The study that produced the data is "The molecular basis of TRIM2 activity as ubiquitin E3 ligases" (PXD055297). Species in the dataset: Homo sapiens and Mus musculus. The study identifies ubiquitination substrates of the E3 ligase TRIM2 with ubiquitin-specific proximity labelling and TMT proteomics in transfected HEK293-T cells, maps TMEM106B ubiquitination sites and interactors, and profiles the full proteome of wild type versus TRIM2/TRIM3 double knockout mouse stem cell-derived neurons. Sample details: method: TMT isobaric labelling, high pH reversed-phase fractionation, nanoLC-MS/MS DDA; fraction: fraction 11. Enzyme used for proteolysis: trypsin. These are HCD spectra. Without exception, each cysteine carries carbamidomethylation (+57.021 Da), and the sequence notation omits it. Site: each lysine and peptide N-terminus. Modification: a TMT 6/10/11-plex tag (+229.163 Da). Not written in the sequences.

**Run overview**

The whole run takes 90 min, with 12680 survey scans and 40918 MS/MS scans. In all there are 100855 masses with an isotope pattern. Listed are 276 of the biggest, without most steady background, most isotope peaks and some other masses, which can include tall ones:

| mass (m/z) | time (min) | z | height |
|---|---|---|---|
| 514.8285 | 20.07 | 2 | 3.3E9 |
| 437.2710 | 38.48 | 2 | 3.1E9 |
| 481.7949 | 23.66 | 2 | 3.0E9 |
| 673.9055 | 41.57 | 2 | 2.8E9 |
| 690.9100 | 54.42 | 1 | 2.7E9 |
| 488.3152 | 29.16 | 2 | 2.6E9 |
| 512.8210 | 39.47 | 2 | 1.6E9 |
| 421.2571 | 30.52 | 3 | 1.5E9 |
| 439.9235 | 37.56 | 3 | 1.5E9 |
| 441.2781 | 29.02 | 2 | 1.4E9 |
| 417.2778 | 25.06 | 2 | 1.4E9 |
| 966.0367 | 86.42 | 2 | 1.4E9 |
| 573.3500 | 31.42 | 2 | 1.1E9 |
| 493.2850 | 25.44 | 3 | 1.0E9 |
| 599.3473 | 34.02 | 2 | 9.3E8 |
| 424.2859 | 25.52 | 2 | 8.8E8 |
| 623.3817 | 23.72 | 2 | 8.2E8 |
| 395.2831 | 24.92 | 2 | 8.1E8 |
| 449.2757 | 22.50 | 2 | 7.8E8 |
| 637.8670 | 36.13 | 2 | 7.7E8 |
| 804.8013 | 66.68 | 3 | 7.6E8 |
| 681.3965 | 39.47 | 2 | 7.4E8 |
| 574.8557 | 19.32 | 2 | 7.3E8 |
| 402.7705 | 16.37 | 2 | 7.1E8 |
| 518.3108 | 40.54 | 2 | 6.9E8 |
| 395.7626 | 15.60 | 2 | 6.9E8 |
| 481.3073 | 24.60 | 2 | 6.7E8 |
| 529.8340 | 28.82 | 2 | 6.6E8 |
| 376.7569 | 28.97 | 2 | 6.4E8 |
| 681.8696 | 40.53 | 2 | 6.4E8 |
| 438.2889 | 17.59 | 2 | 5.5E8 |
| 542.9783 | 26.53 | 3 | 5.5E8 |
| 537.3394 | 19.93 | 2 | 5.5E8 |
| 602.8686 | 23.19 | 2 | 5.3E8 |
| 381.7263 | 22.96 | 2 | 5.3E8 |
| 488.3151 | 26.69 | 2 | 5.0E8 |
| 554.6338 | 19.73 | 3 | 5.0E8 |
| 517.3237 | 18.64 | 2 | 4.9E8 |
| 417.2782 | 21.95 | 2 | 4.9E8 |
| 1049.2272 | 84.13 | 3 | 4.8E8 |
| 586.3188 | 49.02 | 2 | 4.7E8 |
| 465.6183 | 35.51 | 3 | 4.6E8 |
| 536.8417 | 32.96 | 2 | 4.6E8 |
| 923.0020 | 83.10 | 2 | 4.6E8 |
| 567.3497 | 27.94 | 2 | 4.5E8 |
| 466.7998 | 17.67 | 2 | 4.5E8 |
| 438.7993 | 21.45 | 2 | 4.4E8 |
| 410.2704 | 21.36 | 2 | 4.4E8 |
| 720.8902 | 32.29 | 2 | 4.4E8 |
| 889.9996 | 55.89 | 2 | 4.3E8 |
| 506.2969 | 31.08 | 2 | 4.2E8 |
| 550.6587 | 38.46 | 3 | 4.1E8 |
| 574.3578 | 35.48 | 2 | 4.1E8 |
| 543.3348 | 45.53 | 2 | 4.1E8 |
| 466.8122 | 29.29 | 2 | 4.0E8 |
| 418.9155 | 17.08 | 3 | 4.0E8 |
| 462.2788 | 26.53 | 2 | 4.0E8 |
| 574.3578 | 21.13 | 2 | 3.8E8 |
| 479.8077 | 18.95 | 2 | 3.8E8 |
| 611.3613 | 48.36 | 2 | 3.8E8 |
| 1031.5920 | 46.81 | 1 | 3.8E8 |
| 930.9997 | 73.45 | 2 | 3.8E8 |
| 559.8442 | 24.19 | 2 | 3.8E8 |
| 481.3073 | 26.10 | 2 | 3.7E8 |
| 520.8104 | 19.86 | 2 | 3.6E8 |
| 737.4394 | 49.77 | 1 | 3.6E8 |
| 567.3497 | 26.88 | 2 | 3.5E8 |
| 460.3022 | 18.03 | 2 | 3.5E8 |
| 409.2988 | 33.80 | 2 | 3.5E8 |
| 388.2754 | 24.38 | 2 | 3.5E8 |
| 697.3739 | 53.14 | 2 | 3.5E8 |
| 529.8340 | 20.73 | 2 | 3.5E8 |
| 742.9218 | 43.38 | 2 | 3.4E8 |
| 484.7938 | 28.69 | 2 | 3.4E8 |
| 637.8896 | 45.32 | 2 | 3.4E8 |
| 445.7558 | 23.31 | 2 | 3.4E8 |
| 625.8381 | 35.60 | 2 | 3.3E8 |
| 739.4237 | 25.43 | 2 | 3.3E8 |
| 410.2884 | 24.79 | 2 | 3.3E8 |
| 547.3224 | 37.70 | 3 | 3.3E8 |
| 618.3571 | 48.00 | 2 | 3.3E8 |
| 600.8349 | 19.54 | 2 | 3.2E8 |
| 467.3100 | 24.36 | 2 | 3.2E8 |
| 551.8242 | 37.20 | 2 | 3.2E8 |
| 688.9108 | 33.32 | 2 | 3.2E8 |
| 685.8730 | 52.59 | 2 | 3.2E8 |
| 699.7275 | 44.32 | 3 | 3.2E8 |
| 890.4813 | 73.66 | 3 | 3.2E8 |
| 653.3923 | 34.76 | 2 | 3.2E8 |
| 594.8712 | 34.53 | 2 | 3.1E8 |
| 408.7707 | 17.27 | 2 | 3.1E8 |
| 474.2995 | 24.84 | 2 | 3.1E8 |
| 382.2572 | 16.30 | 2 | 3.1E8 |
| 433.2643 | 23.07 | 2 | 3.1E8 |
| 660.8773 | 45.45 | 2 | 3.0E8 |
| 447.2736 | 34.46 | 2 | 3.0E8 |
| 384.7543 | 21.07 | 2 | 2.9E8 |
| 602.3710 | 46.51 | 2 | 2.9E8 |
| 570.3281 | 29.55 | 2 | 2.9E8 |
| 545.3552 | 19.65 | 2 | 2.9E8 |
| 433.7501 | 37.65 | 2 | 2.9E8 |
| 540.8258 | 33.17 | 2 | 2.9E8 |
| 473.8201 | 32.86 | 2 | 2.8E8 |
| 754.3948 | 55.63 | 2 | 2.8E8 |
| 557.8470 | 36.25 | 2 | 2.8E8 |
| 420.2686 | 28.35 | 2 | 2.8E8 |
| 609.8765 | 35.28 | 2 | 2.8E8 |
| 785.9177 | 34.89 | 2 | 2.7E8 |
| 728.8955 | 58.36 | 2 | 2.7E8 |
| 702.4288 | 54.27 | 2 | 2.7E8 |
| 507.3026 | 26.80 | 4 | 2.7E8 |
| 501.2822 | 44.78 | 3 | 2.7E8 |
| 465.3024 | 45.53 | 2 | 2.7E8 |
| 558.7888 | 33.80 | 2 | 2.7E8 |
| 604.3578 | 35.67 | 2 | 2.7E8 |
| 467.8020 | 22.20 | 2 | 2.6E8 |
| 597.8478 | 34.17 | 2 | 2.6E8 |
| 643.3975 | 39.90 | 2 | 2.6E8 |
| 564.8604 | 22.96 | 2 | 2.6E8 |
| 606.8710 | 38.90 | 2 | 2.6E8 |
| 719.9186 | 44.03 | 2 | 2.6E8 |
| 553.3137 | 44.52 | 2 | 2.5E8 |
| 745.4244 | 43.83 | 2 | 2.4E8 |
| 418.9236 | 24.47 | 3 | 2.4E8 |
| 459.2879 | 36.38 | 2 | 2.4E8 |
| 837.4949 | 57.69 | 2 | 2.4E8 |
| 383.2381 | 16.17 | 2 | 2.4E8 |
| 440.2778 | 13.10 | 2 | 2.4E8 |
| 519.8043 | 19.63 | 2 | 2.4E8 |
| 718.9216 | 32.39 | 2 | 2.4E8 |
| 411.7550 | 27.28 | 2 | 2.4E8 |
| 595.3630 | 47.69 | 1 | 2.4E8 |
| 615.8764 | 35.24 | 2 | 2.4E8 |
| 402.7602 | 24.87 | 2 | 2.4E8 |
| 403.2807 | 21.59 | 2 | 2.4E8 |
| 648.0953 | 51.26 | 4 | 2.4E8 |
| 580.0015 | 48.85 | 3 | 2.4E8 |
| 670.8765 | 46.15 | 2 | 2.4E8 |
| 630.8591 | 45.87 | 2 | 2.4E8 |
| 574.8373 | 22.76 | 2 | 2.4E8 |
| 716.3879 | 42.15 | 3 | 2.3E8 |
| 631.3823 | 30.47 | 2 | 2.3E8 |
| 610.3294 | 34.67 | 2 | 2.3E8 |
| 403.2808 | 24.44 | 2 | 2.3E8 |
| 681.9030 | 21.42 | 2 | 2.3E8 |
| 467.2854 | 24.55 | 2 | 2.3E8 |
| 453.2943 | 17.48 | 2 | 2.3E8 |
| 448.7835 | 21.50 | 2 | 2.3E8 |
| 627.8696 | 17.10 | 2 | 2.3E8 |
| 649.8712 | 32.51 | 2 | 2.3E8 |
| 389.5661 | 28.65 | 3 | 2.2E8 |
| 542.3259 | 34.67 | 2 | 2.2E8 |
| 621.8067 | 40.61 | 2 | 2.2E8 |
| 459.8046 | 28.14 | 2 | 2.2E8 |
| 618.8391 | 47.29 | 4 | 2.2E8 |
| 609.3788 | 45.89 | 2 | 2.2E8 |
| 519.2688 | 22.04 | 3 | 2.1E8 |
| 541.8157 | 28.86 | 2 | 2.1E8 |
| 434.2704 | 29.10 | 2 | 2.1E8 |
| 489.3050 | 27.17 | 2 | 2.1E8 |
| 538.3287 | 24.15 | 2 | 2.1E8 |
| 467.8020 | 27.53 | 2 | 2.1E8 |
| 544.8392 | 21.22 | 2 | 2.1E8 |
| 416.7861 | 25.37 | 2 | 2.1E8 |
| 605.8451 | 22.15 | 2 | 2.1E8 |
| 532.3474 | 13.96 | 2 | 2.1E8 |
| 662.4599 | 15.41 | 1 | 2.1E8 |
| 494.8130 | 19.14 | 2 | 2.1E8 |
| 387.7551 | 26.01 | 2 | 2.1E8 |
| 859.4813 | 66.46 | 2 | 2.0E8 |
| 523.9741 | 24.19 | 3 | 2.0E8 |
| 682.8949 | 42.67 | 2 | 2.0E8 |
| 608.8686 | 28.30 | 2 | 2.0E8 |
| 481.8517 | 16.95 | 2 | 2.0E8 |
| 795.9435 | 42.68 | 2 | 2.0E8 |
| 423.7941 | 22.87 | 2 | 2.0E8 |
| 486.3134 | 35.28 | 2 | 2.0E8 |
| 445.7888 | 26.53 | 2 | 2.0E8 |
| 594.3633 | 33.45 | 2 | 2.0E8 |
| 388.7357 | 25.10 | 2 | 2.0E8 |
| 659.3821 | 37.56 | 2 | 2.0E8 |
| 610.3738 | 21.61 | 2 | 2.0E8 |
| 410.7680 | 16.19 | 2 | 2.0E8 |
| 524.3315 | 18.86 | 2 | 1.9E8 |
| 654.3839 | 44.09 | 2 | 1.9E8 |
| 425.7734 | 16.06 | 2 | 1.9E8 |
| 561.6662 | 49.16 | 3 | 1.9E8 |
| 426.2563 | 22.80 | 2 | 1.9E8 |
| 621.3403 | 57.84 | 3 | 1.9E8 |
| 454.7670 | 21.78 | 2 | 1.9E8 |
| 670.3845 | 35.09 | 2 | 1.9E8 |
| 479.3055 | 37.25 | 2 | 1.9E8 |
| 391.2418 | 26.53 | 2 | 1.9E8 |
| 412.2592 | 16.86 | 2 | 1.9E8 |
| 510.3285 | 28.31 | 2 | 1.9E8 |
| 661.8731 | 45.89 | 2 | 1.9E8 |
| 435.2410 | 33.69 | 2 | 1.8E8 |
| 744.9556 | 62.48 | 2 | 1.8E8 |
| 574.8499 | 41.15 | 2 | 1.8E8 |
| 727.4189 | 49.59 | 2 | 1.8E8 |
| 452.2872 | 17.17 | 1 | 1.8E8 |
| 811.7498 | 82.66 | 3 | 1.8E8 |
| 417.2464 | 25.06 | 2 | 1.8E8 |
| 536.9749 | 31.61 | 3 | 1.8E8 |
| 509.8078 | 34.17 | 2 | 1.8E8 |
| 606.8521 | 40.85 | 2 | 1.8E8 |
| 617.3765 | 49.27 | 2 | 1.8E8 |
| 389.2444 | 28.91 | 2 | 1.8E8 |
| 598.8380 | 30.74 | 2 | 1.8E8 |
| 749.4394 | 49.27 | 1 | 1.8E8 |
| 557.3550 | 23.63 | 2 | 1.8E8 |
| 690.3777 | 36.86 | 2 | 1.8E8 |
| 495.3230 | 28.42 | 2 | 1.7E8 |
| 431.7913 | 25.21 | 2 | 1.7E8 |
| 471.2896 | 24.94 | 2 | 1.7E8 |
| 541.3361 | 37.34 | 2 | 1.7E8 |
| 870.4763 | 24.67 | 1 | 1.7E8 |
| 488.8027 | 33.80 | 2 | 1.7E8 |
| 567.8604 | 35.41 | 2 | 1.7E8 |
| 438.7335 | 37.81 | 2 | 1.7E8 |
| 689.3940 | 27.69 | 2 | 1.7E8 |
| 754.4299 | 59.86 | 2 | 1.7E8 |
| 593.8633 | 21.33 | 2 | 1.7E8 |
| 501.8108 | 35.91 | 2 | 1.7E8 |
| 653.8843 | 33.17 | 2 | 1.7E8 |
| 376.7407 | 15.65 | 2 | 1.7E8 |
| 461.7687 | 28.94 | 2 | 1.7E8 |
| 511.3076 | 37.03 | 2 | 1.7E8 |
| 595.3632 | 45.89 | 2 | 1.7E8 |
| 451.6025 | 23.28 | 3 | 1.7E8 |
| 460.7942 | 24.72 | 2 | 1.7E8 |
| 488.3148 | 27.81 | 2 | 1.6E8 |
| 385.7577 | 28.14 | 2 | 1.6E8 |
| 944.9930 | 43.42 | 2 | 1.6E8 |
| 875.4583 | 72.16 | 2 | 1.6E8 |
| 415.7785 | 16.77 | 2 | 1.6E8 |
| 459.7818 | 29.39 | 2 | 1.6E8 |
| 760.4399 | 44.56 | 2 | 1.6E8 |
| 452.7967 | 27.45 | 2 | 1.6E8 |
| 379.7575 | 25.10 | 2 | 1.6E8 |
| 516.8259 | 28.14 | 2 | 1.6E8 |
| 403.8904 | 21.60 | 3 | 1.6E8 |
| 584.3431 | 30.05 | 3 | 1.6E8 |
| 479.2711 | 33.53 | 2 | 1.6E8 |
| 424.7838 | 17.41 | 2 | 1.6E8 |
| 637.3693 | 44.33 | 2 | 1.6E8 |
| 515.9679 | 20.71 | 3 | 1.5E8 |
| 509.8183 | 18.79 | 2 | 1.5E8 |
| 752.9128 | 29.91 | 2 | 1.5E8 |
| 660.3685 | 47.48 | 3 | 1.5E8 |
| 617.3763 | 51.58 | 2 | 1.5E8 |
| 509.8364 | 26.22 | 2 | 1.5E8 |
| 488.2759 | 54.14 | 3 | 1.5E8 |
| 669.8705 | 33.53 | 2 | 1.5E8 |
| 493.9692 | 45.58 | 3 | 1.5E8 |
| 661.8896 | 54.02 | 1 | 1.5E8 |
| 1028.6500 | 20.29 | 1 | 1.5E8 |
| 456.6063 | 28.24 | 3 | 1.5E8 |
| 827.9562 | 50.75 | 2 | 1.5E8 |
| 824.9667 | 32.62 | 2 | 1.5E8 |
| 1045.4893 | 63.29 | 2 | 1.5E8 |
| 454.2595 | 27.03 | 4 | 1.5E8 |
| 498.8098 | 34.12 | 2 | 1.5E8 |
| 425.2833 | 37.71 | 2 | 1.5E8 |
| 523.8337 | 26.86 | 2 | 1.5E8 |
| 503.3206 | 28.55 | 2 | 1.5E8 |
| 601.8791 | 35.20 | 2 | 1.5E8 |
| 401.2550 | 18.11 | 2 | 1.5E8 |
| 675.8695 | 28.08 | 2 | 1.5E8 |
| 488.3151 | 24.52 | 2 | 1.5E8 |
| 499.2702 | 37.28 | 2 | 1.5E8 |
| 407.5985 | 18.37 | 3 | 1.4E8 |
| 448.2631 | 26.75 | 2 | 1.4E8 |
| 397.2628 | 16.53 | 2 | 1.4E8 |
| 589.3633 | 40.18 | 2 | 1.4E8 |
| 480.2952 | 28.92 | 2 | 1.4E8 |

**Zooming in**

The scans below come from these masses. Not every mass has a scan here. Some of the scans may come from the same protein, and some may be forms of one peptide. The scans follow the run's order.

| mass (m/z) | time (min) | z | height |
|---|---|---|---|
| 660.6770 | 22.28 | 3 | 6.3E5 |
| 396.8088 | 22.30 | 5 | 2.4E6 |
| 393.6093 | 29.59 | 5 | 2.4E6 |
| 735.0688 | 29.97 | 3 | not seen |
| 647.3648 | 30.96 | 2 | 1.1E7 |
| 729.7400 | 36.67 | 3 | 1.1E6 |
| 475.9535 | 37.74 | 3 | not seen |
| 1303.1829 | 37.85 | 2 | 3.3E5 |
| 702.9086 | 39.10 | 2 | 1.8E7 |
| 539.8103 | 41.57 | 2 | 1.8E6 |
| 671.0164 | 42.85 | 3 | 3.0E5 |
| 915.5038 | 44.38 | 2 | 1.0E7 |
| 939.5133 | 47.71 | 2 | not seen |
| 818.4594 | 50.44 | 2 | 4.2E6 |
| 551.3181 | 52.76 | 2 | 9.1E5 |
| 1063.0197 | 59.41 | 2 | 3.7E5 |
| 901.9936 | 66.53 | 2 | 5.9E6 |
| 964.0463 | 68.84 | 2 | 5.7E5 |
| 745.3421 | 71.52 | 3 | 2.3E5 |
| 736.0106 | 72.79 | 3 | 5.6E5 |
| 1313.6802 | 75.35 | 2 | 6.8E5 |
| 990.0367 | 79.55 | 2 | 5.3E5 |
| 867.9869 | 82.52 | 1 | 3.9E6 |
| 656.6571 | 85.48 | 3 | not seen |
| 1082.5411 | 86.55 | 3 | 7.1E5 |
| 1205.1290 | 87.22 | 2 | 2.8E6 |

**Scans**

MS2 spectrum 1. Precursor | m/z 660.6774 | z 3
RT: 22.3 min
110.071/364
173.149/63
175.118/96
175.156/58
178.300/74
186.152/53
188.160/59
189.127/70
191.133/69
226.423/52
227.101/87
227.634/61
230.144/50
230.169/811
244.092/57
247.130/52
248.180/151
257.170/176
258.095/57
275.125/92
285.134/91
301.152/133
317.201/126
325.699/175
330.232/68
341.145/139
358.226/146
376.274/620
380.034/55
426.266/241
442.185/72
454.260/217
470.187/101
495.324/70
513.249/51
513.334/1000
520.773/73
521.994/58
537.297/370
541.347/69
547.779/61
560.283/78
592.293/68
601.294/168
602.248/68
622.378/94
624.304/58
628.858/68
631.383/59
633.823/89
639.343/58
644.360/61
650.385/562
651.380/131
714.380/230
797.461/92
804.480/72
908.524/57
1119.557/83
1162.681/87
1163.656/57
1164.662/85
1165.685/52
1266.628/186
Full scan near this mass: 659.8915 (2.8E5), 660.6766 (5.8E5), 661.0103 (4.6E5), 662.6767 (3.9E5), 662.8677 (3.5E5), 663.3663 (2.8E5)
Interpreted peaks:
513.334 → y_2
230.169 → cleaved tag
376.274 → y_1
650.385 → y_3
537.297 → b_3-CH4SO
110.071 → immonium H
426.266 → a_2
714.380 → b_4
454.260 → b_2
1266.628 → y_8
257.170 → y_2++
325.699 → y_3++
601.294 → b_3
341.145 → int PEN
301.152 → b_3++
317.201 → b_1
470.187 → int PENE
275.125 → int HH
797.461 → y_4
285.134 → int FH
633.823 → y_8++
227.101 → int PE
1119.557 → b_8-CH4SO
520.773 → y_6++
495.324 → y_2-H2O
227.634 → b_2++
639.343 → precursor-CH4SO+++
244.092 → int EN
247.130 → int HH-CO
Putative peptide: SHM[Oxidation]IPENEFHHK - 0.99
From: THO complex subunit 2 (Thoc2, B1AZI6)

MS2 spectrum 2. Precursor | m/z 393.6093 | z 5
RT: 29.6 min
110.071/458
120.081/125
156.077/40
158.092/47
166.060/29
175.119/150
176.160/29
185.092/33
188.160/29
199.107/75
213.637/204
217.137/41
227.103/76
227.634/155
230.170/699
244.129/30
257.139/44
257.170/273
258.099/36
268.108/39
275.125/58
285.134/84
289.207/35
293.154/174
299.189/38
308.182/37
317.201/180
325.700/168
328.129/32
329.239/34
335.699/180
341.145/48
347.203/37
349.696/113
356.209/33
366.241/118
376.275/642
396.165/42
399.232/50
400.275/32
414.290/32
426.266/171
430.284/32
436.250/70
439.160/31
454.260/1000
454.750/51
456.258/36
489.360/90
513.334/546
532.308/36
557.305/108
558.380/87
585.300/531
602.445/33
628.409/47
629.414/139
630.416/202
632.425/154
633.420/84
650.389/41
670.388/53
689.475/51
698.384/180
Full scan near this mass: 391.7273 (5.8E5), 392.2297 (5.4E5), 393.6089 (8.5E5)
Against scan 1, the neutral mass is about 16.00 Da lighter. Recurring here: scan 1's b_1, b_2, b_2++, y_1, y_2, y_2++, y_3 and y_3++. Moved by the same mass, divided by the ion's charge: scan 1's b_3 to 585.300, b_3++ to 293.154, b_4 to 698.384.
Interpreted peaks:
454.260 → b_2
230.170 → cleaved tag
376.275 → y_1
513.334 → y_2
585.300 → b_3
110.071 → immonium H
257.170 → y_2++
317.201 → b_1
698.384 → b_4
293.154 → b_3++
426.266 → a_2
325.700 → y_3++
227.634 → b_2++
120.081 → immonium F
349.696 → b_4++
557.305 → a_3
285.134 → int FH
227.103 → int PE
199.107 → int PE-CO
436.250 → b_2-H2O
275.125 → int HH
670.388 → a_4
454.750 → y_5-H2O++
399.232 → y_4++
341.145 → int PEN
257.139 → int FH-CO
650.389 → y_3
289.207 → a_1
Putative peptide: SHMIPENEFHHK - 0.99
From: THO complex subunit 2 (Thoc2, B1AZI6)

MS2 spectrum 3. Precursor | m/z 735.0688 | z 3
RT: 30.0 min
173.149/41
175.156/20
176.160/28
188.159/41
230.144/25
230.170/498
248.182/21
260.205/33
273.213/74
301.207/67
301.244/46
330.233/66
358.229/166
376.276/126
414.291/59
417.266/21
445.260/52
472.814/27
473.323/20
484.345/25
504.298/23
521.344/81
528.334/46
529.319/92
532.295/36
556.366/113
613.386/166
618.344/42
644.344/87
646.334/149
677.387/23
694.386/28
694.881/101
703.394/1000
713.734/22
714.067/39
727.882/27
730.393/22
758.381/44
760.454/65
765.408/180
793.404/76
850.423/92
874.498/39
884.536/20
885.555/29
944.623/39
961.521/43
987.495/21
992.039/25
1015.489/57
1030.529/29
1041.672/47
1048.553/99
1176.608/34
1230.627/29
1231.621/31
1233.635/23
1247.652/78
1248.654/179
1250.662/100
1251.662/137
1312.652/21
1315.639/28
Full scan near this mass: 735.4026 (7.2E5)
Interpreted peaks:
230.170 → cleaved tag
376.276 → y_1
529.319 → b_3
644.344 → b_4
521.344 → y_5++
273.213 → a_1
301.207 → b_1
414.291 → b_2
1015.489 → b_7
1041.672 → y_5
758.381 → b_5
714.067 → precursor-CH4SO+++ M+1
944.623 → y_4
472.814 → y_4++
730.393 → a_5
713.734 → precursor-CH4SO+++
987.495 → a_7
Putative peptide: AIDDNQEM[Oxidation]PPNKK - 0.99
From: THO complex subunit 2 (Thoc2, B1AZI6)

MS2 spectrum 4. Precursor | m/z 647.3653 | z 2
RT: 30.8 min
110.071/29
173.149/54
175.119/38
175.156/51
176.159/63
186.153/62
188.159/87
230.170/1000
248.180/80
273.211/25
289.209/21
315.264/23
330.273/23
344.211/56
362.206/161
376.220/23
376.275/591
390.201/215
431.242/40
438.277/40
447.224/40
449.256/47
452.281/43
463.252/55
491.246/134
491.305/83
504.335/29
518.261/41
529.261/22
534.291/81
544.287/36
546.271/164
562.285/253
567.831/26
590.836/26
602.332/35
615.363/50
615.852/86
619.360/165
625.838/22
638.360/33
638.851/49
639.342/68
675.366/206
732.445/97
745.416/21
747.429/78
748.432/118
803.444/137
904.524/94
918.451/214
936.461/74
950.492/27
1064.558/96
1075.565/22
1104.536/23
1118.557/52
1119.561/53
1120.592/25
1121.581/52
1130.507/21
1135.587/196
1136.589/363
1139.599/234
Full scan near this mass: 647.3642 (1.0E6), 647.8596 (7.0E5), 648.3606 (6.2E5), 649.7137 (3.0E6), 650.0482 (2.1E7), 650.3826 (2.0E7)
Interpreted peaks:
230.170 → cleaved tag
376.275 → y_1
562.285 → b_3
390.201 → b_1
918.451 → b_6
675.366 → b_4
619.360 → y_3
362.206 → a_1
491.246 → b_2
732.445 → y_4
904.524 → y_6
491.305 → y_2
534.291 → a_3
463.252 → a_2
638.851 → precursor-NH3++
602.332 → y_3-NH3
638.360 → precursor-H2O++
Putative peptide: CTALQDK - 0.99
From: THO complex subunit 2 (Thoc2, B1AZI6)

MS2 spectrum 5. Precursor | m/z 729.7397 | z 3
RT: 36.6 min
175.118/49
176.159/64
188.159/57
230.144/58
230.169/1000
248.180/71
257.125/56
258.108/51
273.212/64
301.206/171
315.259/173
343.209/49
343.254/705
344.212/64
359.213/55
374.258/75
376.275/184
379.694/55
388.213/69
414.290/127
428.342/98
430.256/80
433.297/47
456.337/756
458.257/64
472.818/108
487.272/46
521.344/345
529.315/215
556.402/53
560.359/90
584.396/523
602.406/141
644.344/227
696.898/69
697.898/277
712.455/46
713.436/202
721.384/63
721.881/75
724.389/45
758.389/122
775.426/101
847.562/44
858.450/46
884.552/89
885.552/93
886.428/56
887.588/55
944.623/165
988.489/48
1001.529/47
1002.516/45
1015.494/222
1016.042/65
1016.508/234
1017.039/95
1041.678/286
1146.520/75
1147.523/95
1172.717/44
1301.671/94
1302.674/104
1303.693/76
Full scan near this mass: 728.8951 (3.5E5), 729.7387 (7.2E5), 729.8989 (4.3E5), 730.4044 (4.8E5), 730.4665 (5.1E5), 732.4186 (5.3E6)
Compared with scan 3, this peptide measures about 15.99 Da lighter. The peaks in common include that scan's b_4, b_5, b_7, y_1, y_4, y_4++, y_5 and y_5++.
Interpreted peaks:
230.169 → cleaved tag
521.344 → y_5++
1041.678 → y_5
644.344 → b_4
1015.494 → b_7
529.315 → b_3
376.275 → y_1
301.206 → b_1
944.623 → y_4
414.290 → b_2
758.389 → b_5
472.818 → y_4++
1147.523 → b_8 M+1
1146.520 → b_8
273.212 → a_1
847.562 → y_3
1172.717 → y_6
Putative peptide: AIDDNQEMPPNKK - 0.99
From: THO complex subunit 2 (Thoc2, B1AZI6)

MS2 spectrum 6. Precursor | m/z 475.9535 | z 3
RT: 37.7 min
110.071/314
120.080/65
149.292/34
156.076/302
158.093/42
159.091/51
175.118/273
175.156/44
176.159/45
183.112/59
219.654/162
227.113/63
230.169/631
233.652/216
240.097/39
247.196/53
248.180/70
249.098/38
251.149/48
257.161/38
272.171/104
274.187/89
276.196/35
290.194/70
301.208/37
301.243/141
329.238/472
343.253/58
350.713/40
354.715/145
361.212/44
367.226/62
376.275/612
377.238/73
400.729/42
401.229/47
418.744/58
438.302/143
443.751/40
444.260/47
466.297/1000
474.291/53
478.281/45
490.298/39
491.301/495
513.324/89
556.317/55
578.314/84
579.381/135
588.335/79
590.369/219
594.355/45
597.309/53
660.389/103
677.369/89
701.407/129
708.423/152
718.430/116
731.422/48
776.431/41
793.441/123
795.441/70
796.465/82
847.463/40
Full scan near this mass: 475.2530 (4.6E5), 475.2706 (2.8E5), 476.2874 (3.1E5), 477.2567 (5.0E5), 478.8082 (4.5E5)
Interpreted peaks:
466.297 → b_2
230.169 → cleaved tag
376.275 → y_1
491.301 → y_2
329.238 → b_1
110.071 → immonium H
590.369 → y_3
233.652 → b_2++
708.423 → b_4
354.715 → b_4++
438.302 → a_2
301.243 → a_1
579.381 → b_3
701.407 → y_4-NH3
718.430 → y_4
290.194 → b_3++
418.744 → b_5++
251.149 → int HL
350.713 → y_4-H2O++
847.463 → y_5
Putative peptide: VHLEQVDK - 0.99
From: RING finger protein unkempt homolog (Unk, Q8BL48)

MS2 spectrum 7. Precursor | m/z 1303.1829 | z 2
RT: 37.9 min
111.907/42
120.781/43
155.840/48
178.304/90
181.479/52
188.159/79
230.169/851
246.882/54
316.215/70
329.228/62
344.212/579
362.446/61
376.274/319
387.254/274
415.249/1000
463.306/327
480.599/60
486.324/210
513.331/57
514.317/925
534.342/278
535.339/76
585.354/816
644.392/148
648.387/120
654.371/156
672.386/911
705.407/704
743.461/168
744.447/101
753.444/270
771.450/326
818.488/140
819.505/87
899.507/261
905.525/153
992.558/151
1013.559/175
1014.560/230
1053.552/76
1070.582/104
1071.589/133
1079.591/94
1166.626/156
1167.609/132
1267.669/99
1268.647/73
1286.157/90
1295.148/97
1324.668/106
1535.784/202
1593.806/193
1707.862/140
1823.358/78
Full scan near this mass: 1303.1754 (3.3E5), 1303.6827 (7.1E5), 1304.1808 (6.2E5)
Interpreted peaks:
415.249 → b_2
514.317 → b_3
672.386 → b_5
230.169 → cleaved tag
585.354 → b_4
705.407 → y_5
344.212 → b_1
463.306 → y_2
771.450 → b_6
376.274 → y_1
534.342 → y_3
387.254 → a_2
753.444 → b_6-H2O
899.507 → b_7
486.324 → a_3
1535.784 → y_15
1013.559 → b_8
743.461 → a_6
1166.626 → y_10
654.371 → b_5-H2O
905.525 → y_7
992.558 → y_8
644.392 → a_5
818.488 → y_6
1071.589 → b_9 M+1
648.387 → y_4
1324.668 → y_12
1070.582 → b_9
1267.669 → y_11
1079.591 → y_9
1053.552 → b_9-NH3
316.215 → a_1
Putative peptide: NAVASVQNGPGGGTSSSSIGNASK - 0.99
From: THO complex subunit 2 (Thoc2, B1AZI6)

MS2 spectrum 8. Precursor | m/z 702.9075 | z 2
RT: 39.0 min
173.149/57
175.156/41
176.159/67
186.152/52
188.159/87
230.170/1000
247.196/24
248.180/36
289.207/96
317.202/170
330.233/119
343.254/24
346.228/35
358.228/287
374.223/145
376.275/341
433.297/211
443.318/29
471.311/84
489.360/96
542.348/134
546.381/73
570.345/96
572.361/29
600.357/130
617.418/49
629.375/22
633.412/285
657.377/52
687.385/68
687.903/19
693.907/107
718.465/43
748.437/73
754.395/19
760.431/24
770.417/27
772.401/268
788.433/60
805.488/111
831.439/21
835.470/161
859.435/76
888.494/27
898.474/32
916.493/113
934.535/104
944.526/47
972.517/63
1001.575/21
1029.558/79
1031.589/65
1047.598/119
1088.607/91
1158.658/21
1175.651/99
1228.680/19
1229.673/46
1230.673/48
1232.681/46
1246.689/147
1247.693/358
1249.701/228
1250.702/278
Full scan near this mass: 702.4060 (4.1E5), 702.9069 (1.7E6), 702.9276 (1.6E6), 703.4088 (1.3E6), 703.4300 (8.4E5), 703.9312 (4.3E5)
Interpreted peaks:
230.170 → cleaved tag
376.275 → y_1
633.412 → y_4
772.401 → b_6
433.297 → y_2
317.202 → b_1
835.470 → y_6
374.223 → b_2
542.348 → a_4
693.907 → precursor-H2O++
934.535 → y_7
570.345 → b_4
289.207 → a_1
1088.607 → y_9
859.435 → b_7
546.381 → y_3
748.437 → y_5
1031.589 → y_8
972.517 → b_8
657.377 → b_5
944.526 → a_8
346.228 → a_2
831.439 → a_7
754.395 → b_6-H2O
Putative peptide: SGPVSDSLGK - 0.99
From: Death-inducer obliterator 1 (Dido1, Q8C9B9)

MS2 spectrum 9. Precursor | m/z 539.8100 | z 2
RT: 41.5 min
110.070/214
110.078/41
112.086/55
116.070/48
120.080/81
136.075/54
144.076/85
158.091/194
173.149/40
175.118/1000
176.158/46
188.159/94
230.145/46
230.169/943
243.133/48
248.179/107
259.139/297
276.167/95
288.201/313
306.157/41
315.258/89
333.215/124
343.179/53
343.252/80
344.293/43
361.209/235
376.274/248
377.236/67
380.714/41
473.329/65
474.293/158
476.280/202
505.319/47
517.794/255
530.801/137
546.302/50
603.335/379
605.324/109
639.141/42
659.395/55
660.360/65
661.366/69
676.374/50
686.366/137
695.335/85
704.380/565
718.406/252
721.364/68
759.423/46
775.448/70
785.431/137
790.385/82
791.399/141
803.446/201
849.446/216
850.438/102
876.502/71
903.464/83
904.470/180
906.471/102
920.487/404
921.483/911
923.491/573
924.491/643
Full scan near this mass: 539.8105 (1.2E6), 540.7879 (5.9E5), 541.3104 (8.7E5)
Interpreted peaks:
175.118 → y_1
230.169 → cleaved tag
704.380 → b_4
603.335 → b_3
259.139 → y_2-NH3
718.406 → y_6
361.209 → b_1
476.280 → y_4
803.446 → b_5
158.091 → y_1-NH3
474.293 → b_2
686.366 → b_4-H2O
530.801 → precursor-H2O++
333.215 → a_1
605.324 → y_5
276.167 → y_2
112.086 → immonium R-NH3
Putative peptide: MLETVTR - 0.99
From: THO complex subunit 2 (Thoc2, B1AZI6)

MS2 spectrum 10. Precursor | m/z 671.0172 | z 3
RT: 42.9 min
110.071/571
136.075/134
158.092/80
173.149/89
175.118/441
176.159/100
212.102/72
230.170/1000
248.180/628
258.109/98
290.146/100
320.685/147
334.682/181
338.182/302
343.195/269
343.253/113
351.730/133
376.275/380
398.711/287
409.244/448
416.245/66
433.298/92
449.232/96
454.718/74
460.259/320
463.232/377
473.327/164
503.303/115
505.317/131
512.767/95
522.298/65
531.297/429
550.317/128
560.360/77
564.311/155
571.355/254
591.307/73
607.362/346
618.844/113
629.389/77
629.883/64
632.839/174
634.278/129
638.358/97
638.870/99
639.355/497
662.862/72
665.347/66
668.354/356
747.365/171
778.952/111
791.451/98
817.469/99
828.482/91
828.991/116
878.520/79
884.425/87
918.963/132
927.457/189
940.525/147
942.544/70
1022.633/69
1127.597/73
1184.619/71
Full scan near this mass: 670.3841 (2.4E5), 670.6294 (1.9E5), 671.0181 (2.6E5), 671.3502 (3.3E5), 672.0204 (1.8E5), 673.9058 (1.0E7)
Interpreted peaks:
230.170 → cleaved tag
110.071 → immonium H
409.244 → b_3++
175.118 → y_1
338.182 → int HLS
632.839 → b_6++
747.365 → y_6
564.311 → b_5++
136.075 → immonium Y
351.730 → b_2++
918.963 → b_11++
634.278 → y_5
290.146 → y_2
817.469 → b_3
884.425 → y_7
158.092 → y_1-NH3
1127.597 → b_5
665.347 → precursor-NH3+++
Putative peptide: KDDFYHLSQEDR - 0.98
From: Vezatin (Vezt, Q3ZK22)

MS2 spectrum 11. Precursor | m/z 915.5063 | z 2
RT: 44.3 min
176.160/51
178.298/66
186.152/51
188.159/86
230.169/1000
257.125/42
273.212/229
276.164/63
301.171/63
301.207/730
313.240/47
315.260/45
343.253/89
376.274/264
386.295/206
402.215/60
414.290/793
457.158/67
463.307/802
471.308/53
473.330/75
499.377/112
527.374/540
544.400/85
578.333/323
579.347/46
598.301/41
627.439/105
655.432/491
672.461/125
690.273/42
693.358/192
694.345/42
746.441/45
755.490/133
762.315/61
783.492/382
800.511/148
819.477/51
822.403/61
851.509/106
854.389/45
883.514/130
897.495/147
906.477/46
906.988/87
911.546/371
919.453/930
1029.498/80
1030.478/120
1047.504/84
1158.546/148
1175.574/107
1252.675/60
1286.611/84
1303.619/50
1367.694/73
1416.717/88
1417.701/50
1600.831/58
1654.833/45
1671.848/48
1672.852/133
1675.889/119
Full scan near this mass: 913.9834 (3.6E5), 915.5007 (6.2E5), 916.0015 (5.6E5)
Interpreted peaks:
230.169 → cleaved tag
919.453 → y_6
463.307 → y_2
414.290 → b_2
301.207 → b_1
527.374 → b_3
655.432 → b_4
783.492 → b_5
911.546 → b_6
578.333 → y_3
376.274 → y_1
273.212 → a_1
386.295 → a_2
693.358 → y_4
1158.546 → y_8-NH3
1030.478 → y_7-NH3
499.377 → a_3
1175.574 → y_8
627.439 → a_4
1416.717 → y_10
906.988 → precursor-NH3++
1286.611 → y_9-NH3
1047.504 → y_7
1029.498 → y_7-H2O
1367.694 → b_10
457.158 → int PEDD
822.403 → y_5
1252.675 → b_9
1303.619 → y_9
257.125 → int QQ
Putative peptide: ALLQQQPEDDSK - 0.99
From: Signal recognition particle subunit SRP68 (Srp68, Q8BMA6)

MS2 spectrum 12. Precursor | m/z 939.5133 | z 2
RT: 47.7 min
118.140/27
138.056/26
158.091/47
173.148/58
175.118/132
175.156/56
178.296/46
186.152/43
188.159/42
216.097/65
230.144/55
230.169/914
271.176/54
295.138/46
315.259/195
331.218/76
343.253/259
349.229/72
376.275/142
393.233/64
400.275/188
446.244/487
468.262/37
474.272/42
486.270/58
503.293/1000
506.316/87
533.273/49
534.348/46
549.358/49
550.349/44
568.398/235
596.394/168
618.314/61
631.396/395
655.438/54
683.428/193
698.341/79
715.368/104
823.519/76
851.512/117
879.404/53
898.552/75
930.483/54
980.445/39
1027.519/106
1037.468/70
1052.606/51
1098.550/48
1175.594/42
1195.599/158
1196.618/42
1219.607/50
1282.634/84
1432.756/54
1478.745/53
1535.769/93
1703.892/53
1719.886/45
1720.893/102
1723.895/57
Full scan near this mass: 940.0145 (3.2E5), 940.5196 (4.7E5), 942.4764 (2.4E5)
Interpreted peaks:
503.293 → y_4
230.169 → cleaved tag
343.253 → b_1
568.398 → a_4
315.259 → a_1
683.428 → b_5
400.275 → b_2
596.394 → b_4
1195.599 → y_11
175.118 → y_1
851.512 → b_7
1027.519 → y_9
715.368 → y_6
1535.769 → y_15
1282.634 → y_12
698.341 → y_6-NH3
823.519 → a_7
216.097 → int SQ
618.314 → y_5
486.270 → y_4-NH3
271.176 → y_2-NH3
1703.892 → b_15
1478.745 → y_14
1098.550 → y_10
158.091 → y_1-NH3
Putative peptide: LGPVSPAPSQPN[Deamidated]SQIR - 0.98
From: Death-inducer obliterator 1 (Dido1, Q8C9B9)

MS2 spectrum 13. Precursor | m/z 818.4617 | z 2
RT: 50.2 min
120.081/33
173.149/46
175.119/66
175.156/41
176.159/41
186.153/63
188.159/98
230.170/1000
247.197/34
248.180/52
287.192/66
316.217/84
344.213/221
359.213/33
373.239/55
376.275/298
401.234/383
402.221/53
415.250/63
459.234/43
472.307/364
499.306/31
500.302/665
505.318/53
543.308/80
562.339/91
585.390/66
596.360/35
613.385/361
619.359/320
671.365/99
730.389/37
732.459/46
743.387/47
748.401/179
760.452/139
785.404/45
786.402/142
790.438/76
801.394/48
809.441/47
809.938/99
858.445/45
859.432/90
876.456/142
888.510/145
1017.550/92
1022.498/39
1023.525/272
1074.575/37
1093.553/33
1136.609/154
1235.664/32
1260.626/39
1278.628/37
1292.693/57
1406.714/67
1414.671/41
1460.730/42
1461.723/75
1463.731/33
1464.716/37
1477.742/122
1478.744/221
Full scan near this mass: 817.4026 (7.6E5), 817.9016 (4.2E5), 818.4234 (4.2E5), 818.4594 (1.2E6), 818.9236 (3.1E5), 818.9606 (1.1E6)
Interpreted peaks:
230.170 → cleaved tag
500.302 → b_3
401.234 → b_2
472.307 → a_3
613.385 → b_4
619.359 → y_4
376.275 → y_1
1023.525 → y_7
344.213 → b_1
748.401 → y_5
1136.609 → y_8
888.510 → b_6
876.456 → y_6
760.452 → b_5
809.938 → precursor-NH3++
1017.550 → b_7
562.339 → y_3
859.432 → y_6-NH3
316.217 → a_1
585.390 → a_4
1292.693 → y_10
373.239 → a_2
505.318 → y_2
809.441 → precursor-H2O++
732.459 → a_5
858.445 → y_6-H2O
1260.626 → b_10
730.389 → y_5-H2O
1074.575 → b_8
596.360 → b_4-NH3
120.081 → immonium F
1235.664 → y_9
Putative peptide: NGVIFQEGGEK - 0.99
From: THO complex subunit 2 (Thoc2, B1AZI6)

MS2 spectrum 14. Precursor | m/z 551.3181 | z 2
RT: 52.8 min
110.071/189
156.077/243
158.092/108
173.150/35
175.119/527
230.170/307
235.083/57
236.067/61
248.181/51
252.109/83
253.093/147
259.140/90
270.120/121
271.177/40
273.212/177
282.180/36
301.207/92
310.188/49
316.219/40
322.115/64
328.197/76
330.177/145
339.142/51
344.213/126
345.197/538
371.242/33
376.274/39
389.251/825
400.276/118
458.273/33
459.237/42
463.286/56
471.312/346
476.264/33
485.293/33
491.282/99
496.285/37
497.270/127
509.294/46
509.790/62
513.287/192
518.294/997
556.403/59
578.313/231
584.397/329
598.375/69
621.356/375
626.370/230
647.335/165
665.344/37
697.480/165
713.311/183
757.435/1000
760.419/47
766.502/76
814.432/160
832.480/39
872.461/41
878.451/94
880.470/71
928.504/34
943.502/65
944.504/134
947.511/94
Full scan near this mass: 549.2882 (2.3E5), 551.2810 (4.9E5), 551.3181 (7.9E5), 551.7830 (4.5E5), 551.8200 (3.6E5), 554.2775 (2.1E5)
Interpreted peaks:
757.435 → y_7
345.197 → b_1
175.119 → y_1
230.170 → cleaved tag
626.370 → b_4
513.287 → b_3
814.432 → b_6
158.092 → y_1-NH3
328.197 → y_3-NH3
598.375 → a_4
459.237 → y_4-NH3
271.177 → y_2-NH3
282.180 → int PAI
485.293 → a_3
476.264 → y_4
Putative peptide: DPAIMGLR - 0.98
From: FERRY endosomal RAB5 effector complex subunit 3 (Ferry3, Q91YN0)

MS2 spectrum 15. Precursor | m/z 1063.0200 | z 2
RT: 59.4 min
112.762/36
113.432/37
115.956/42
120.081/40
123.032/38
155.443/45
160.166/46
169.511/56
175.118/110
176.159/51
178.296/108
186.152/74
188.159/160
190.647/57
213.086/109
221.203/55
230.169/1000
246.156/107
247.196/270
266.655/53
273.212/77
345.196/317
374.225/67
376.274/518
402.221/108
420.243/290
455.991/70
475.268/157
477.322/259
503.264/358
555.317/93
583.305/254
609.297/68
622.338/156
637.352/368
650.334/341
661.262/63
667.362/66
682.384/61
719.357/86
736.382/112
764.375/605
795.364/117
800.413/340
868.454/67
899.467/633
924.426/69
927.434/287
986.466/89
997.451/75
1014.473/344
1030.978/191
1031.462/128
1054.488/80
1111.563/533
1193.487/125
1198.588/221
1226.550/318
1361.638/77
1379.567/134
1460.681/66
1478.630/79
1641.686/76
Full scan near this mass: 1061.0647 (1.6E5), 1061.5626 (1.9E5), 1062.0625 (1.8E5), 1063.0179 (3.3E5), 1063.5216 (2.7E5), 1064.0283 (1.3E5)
Interpreted peaks:
230.169 → cleaved tag
764.375 → b_5
1111.563 → y_7
376.274 → y_1
637.352 → y_3
503.264 → b_3
1014.473 → b_7
650.334 → b_4
800.413 → y_4
1226.550 → b_9
345.196 → b_1
927.434 → b_6
477.322 → y_2
1198.588 → y_8
475.268 → a_3
622.338 → a_4
736.382 → a_5
213.086 → int PD
402.221 → b_2
997.451 → b_7-NH3
374.225 → a_2
120.081 → immonium F
Putative peptide: DGTFNYSPDVYCTK - 0.99
From: RING finger protein unkempt homolog (Unk, Q8BL48)

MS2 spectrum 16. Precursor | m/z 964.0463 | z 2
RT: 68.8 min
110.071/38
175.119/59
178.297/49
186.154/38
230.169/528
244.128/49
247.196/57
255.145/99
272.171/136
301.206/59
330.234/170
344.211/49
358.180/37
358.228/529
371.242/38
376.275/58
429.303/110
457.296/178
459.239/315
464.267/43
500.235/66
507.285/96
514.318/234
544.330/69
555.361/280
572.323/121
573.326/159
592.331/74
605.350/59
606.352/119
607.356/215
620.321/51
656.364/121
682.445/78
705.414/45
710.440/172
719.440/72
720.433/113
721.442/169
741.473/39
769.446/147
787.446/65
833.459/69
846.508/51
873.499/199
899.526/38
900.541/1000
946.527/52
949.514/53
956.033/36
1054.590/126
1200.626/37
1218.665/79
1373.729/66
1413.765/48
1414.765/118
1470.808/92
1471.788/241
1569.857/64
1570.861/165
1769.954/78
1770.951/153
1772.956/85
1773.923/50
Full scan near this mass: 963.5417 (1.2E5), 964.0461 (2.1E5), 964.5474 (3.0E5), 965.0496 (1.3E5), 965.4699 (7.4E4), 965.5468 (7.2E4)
Interpreted peaks:
358.228 → b_1
230.169 → cleaved tag
555.361 → y_5
514.318 → b_3
873.499 → b_6
457.296 → b_2
710.440 → b_5
330.234 → a_1
272.171 → y_2
1054.590 → y_10
429.303 → a_2
255.145 → y_2-NH3
1470.808 → y_14
682.445 → a_5
500.235 → int PVTSD
1569.857 → y_15
175.119 → y_1
1413.765 → y_13
371.242 → y_3
1200.626 → y_11-NH3
Putative peptide: QVGPVYPVTSDIAVPR - 0.99
From: Probable E3 ubiquitin-protein ligase DTX2 (Dtx2, Q8R3P2)

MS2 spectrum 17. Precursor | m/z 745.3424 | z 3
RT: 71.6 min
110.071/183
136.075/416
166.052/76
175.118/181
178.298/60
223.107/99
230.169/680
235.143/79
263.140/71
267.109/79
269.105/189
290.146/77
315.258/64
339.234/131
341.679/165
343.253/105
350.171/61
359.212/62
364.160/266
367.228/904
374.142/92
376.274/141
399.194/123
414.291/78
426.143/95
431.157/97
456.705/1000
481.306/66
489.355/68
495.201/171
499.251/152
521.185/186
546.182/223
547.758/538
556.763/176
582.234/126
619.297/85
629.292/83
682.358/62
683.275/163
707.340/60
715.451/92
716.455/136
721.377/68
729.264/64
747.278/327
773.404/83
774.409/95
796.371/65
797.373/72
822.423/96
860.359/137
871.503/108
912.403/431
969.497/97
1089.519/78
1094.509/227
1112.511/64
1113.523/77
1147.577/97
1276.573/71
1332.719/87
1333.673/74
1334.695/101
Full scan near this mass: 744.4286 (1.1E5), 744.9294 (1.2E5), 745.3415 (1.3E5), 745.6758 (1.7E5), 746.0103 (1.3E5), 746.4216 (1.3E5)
Interpreted peaks:
456.705 → b_5++
367.228 → b_1
230.169 → cleaved tag
547.758 → b_7-H2O++
912.403 → b_5
136.075 → immonium Y
747.278 → y_6
364.160 → int PEH
1094.509 → b_7-H2O
546.182 → int PW[Dioxidation]DD
269.105 → int HM
521.185 → y_4
110.071 → immonium H
556.763 → b_7++
495.201 → int PEHM
341.679 → b_3++
860.359 → y_7
339.234 → a_1
582.234 → int PEHMS
399.194 → b_4++
431.157 → int PW[Dioxidation]D
374.142 → y_6++
629.292 → b_8-H2O++
235.143 → int YV-CO
267.109 → int EH
1113.523 → b_7 M+1
166.052 → y_1
797.373 → b_4
263.140 → int YV
1112.511 → b_7
729.264 → y_6-H2O
682.358 → b_3
350.171 → int SYV
Putative peptide: HPW[Dioxidation]DDISYVLPEHMSM[Oxidation] - 0.55; HPW[Dioxidation]DDISYVLPEHM[Oxidation]SM - 0.30
From: ATP-citrate synthase (Acly, Q91V92)

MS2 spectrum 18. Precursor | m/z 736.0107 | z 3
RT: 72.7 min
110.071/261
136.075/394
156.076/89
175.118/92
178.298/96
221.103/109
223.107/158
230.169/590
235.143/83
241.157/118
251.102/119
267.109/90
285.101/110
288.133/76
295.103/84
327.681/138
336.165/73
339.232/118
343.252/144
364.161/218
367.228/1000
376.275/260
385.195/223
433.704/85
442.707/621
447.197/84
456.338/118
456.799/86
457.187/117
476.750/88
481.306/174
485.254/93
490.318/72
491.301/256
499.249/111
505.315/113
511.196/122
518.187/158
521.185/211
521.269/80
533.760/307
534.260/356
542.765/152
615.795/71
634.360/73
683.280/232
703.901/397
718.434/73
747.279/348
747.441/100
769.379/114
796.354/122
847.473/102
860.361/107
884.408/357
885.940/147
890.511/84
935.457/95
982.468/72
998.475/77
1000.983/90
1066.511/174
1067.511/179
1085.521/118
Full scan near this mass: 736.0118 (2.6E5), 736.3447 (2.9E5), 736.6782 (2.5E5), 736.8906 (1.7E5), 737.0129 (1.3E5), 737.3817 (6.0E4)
Interpreted peaks:
367.228 → b_1
442.707 → b_5++
230.169 → cleaved tag
136.075 → immonium Y
884.408 → b_5
534.260 → b_7-H2O++ M+1
747.279 → y_6
533.760 → b_7-H2O++
110.071 → immonium H
683.280 → y_6-CH4SO
385.195 → b_4++
364.161 → int PEH
521.185 → y_4
1067.511 → b_7-H2O M+1
1066.511 → b_7-H2O
518.187 → int PW[Trp->Kynurenin]DD
223.107 → int SY-CO
542.765 → b_7++
327.681 → b_3++
511.196 → int PEHM[Oxidation]
251.102 → int SY
339.232 → a_1
457.187 → y_4-CH4SO
769.379 → b_4
499.249 → b_6++
285.101 → int HM[Oxidation]
860.361 → y_7
267.109 → int EH
433.704 → b_5-H2O++
288.133 → int PW[Trp->Kynurenin]
Putative peptide: HPW[Trp->Kynurenin]DDISYVLPEHM[Oxidation]SM - 0.75; HPW[Trp->Kynurenin]DDISYVLPEHMSM[Oxidation] - 0.10
From: ATP-citrate synthase (Acly, Q91V92)

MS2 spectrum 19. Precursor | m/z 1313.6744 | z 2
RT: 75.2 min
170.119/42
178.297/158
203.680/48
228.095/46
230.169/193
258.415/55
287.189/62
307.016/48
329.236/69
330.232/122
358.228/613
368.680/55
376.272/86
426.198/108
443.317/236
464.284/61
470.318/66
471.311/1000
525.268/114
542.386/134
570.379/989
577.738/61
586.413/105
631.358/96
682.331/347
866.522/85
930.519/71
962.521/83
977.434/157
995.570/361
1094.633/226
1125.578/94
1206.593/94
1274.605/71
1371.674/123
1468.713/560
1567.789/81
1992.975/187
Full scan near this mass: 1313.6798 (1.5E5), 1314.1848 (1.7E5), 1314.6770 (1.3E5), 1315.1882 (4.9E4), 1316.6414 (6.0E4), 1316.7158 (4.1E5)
Interpreted peaks:
471.311 → b_3
570.379 → b_4
358.228 → b_2
1468.713 → y_13-CH4SO
995.570 → b_8
682.331 → y_5
443.317 → a_3
1094.633 → b_9
230.169 → cleaved tag
1992.975 → y_18-CH4SO
542.386 → a_4
1371.674 → y_12-CH4SO
330.232 → a_2
525.268 → int PAQEV
426.198 → int PAQE
866.522 → b_7
1567.789 → y_14-CH4SO
1274.605 → y_11-CH4SO
287.189 → b_1
Putative peptide: GAIVPAQEVPPPTVPM[Oxidation]DYSWAR - 0.80
From: ATP-citrate synthase (Acly, Q91V92), if the peptide is right

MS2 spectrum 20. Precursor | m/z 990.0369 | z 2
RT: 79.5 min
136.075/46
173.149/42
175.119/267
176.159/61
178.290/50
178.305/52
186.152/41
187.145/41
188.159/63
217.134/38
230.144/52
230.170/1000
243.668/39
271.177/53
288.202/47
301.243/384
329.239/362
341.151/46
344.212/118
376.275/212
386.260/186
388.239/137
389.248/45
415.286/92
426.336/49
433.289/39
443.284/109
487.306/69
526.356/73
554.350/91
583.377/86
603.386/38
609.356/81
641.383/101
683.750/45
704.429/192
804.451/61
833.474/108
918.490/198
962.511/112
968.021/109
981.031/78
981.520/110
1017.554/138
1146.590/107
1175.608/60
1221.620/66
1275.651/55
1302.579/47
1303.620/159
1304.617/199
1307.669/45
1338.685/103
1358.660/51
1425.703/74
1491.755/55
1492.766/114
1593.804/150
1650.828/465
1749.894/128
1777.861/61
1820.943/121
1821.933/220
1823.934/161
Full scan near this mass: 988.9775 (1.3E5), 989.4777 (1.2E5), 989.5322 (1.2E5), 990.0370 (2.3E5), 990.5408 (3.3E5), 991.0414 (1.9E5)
Interpreted peaks:
230.170 → cleaved tag
1650.828 → y_15
301.243 → a_1
329.239 → b_1
175.119 → y_1
918.490 → b_7
704.429 → y_6
386.260 → b_2
1593.804 → y_14
1017.554 → b_8
962.511 → y_8
981.520 → precursor-NH3++
833.474 → y_7
1146.590 → b_9
1338.685 → y_11
641.383 → b_5
554.350 → b_4
981.031 → precursor-H2O++
1425.703 → y_12
526.356 → a_4
804.451 → b_6
1175.608 → y_10
1275.651 → b_10
271.177 → y_2-NH3
1358.660 → b_11-H2O
288.202 → y_2
136.075 → immonium Y
389.248 → y_3
603.386 → y_5
Putative peptide: VGPASYNVEETLTTLR - 0.99
From: Kinesin-like protein KIF3B (Kif3b, Q61771)

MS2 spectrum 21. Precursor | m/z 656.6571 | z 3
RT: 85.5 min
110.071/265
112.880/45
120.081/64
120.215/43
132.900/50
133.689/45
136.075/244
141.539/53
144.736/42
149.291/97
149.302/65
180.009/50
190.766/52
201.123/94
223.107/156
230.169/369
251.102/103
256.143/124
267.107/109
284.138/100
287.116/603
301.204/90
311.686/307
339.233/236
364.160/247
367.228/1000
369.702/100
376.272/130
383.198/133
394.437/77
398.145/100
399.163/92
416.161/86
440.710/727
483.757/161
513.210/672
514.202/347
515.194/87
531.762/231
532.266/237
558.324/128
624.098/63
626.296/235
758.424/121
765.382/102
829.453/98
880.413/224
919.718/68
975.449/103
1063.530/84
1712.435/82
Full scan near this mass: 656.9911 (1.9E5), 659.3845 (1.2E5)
Interpreted peaks:
367.228 → b_1
440.710 → b_5++
513.210 → y_4
287.116 → y_2
230.169 → cleaved tag
110.071 → immonium H
364.160 → int PEH
136.075 → immonium Y
532.266 → b_7-H2O++ M+1
339.233 → a_1
626.296 → y_5
531.762 → b_7-H2O++
880.413 → b_5
223.107 → int SY-CO
383.198 → b_4++
256.143 → int PW-CO
267.107 → int EH
975.449 → y_8
251.102 → int SY
765.382 → b_4
284.138 → int PW
398.145 → y_3-H2O
201.123 → int IS
399.163 → int PWD
416.161 → y_3
Putative peptide: HPWDDISYVLPEHM - 0.99
From: ATP-citrate synthase (Acly, Q91V92)

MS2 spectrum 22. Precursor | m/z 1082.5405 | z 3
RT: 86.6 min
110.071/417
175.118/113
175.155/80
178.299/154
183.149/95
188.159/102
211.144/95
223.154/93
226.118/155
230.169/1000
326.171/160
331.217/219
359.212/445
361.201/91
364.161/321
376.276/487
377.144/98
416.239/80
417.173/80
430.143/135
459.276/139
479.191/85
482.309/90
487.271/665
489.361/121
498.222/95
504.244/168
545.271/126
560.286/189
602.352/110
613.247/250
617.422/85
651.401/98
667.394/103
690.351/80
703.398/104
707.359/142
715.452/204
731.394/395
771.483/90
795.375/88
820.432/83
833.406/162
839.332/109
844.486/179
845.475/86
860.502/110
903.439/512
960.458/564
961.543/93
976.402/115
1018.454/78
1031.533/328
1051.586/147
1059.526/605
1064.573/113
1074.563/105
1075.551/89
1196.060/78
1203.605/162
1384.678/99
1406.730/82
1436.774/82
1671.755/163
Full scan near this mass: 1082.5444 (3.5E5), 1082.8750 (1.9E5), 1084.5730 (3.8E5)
Interpreted peaks:
230.169 → cleaved tag
376.276 → y_1
731.394 → b_5
844.486 → b_6
1203.605 → b_9
489.361 → y_2
602.352 → b_4
860.502 → y_6
1074.563 → b_8
703.398 → a_5
961.543 → y_7
617.422 → y_3
Putative peptide: MAGIEITEEMTMEQLEAM[Oxidation]TGGEQLK picked at isotope +1 - 0.45; MAGIEITEEMTM[Oxidation]EQLEAMTGGEQLK picked at isotope +1 - 0.20; MAGIEITEEM[Oxidation]TMEQLEAMTGGEQLK picked at isotope +1 - 0.20
From: THO complex subunit 2 (Thoc2, B1AZI6)

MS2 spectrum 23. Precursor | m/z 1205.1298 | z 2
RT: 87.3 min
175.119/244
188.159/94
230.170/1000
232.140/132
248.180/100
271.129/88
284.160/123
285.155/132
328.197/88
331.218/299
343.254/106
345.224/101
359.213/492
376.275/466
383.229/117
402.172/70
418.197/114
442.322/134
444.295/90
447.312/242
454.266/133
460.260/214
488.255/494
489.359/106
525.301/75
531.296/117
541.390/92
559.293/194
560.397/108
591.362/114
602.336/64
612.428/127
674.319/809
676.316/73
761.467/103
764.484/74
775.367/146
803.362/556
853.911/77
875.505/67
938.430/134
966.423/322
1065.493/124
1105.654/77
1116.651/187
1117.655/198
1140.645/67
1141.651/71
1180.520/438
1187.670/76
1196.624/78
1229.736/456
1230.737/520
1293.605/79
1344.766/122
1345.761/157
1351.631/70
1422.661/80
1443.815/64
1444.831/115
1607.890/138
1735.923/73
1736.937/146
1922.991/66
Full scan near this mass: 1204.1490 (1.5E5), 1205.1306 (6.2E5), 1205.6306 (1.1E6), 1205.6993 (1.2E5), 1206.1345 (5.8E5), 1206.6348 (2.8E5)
Interpreted peaks:
230.170 → cleaved tag
674.319 → b_4
803.362 → b_5
1230.737 → y_12 M+1
488.255 → b_2
359.213 → b_1
1229.736 → y_12
1180.520 → b_8
966.423 → b_6
331.218 → a_1
175.119 → y_1
460.260 → a_2
1117.655 → y_11 M+1
559.293 → b_3
1116.651 → y_11
1345.761 → y_13 M+1
775.367 → a_5
1736.937 → y_16 M+1
938.430 → a_6
232.140 → y_2
285.155 → int LNG
1065.493 → b_7
1344.766 → y_13
531.296 → a_3
591.362 → y_5
761.467 → y_7
345.224 → y_3
444.295 → y_4
328.197 → y_3-NH3
1293.605 → b_9
1196.624 → precursor-NH3++
1735.923 → y_16
875.505 → y_8
Putative peptide: EEADEYVDIGALNGIFVLGR - 0.99
From: ATP-citrate synthase (Acly, Q91V92)

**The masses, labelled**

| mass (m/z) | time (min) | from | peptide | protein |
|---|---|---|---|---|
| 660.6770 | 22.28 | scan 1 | SHM[Oxidation]IPENEFHHK | Thoc2 |
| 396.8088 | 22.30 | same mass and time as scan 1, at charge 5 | SHM[Oxidation]IPENEFHHK | Thoc2 |
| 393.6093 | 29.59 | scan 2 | SHMIPENEFHHK | Thoc2 |
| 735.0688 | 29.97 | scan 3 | AIDDNQEM[Oxidation]PPNKK | Thoc2 |
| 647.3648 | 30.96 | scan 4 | CTALQDK | Thoc2 |
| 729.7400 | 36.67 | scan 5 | AIDDNQEMPPNKK | Thoc2 |
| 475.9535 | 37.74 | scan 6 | VHLEQVDK | Unk |
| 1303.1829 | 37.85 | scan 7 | NAVASVQNGPGGGTSSSSIGNASK | Thoc2 |
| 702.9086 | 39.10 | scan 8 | SGPVSDSLGK | Dido1 |
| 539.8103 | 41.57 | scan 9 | MLETVTR | Thoc2 |
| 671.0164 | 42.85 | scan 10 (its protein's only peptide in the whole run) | KDDFYHLSQEDR | Vezt (rests on one peptide) |
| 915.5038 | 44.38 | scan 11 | ALLQQQPEDDSK | Srp68 |
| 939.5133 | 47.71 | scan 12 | LGPVSPAPSQPN[Deamidated]SQIR | Dido1 |
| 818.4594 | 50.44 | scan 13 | NGVIFQEGGEK | Thoc2 |
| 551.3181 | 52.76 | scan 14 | DPAIMGLR | Ferry3 |
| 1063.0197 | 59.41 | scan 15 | DGTFNYSPDVYCTK | Unk |
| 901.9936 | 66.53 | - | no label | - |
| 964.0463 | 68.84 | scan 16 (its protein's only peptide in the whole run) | QVGPVYPVTSDIAVPR | Dtx2 (rests on one peptide) |
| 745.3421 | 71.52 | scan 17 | HPW[Dioxidation]DDISYVLPEHMSM[Oxidation] (site uncertain) | Acly |
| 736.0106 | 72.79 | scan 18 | HPW[Trp->Kynurenin]DDISYVLPEHM[Oxidation]SM (site uncertain) | Acly |
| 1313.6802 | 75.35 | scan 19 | GAIVPAQEVPPPTVPM[Oxidation]DYSWAR (uncertain) | Acly, if the peptide is right |
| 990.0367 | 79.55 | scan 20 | VGPASYNVEETLTTLR | Kif3b |
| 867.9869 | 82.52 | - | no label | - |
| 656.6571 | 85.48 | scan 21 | HPWDDISYVLPEHM | Acly |
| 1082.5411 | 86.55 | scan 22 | MAGIEITEEMTMEQLEAM[Oxidation]TGGEQLK picked at isotope +1 (site uncertain) | Thoc2 |
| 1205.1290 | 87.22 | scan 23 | EEADEYVDIGALNGIFVLGR | Acly |

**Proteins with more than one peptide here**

- Scans 1, 2, 3, 4, 5, 7, 9, 13 and 22: 7 peptides of THO complex subunit 2 (Thoc2, B1AZI6). These scans cover residues 686-710, 751-761, 912-924, 931-937, 1046-1052, 1178-1189 and 1195-1218 of its 1594 residues.
- Scans 6 and 15: 2 peptides of RING finger protein unkempt homolog (Unk, Q8BL48). These scans cover residues 79-92 and 752-759 of its 810 residues.
- Scans 8 and 12: 2 peptides of Death-inducer obliterator 1 (Dido1, Q8C9B9). These scans cover residues 121-130 and 653-668 of its 2256 residues.
- Scans 17, 18, 21 and 23: 3 peptides of ATP-citrate synthase (Acly, Q91V92). These scans cover residues 1036-1055 and 1076-1091 of its 1091 residues. Scan 19 may belong here too.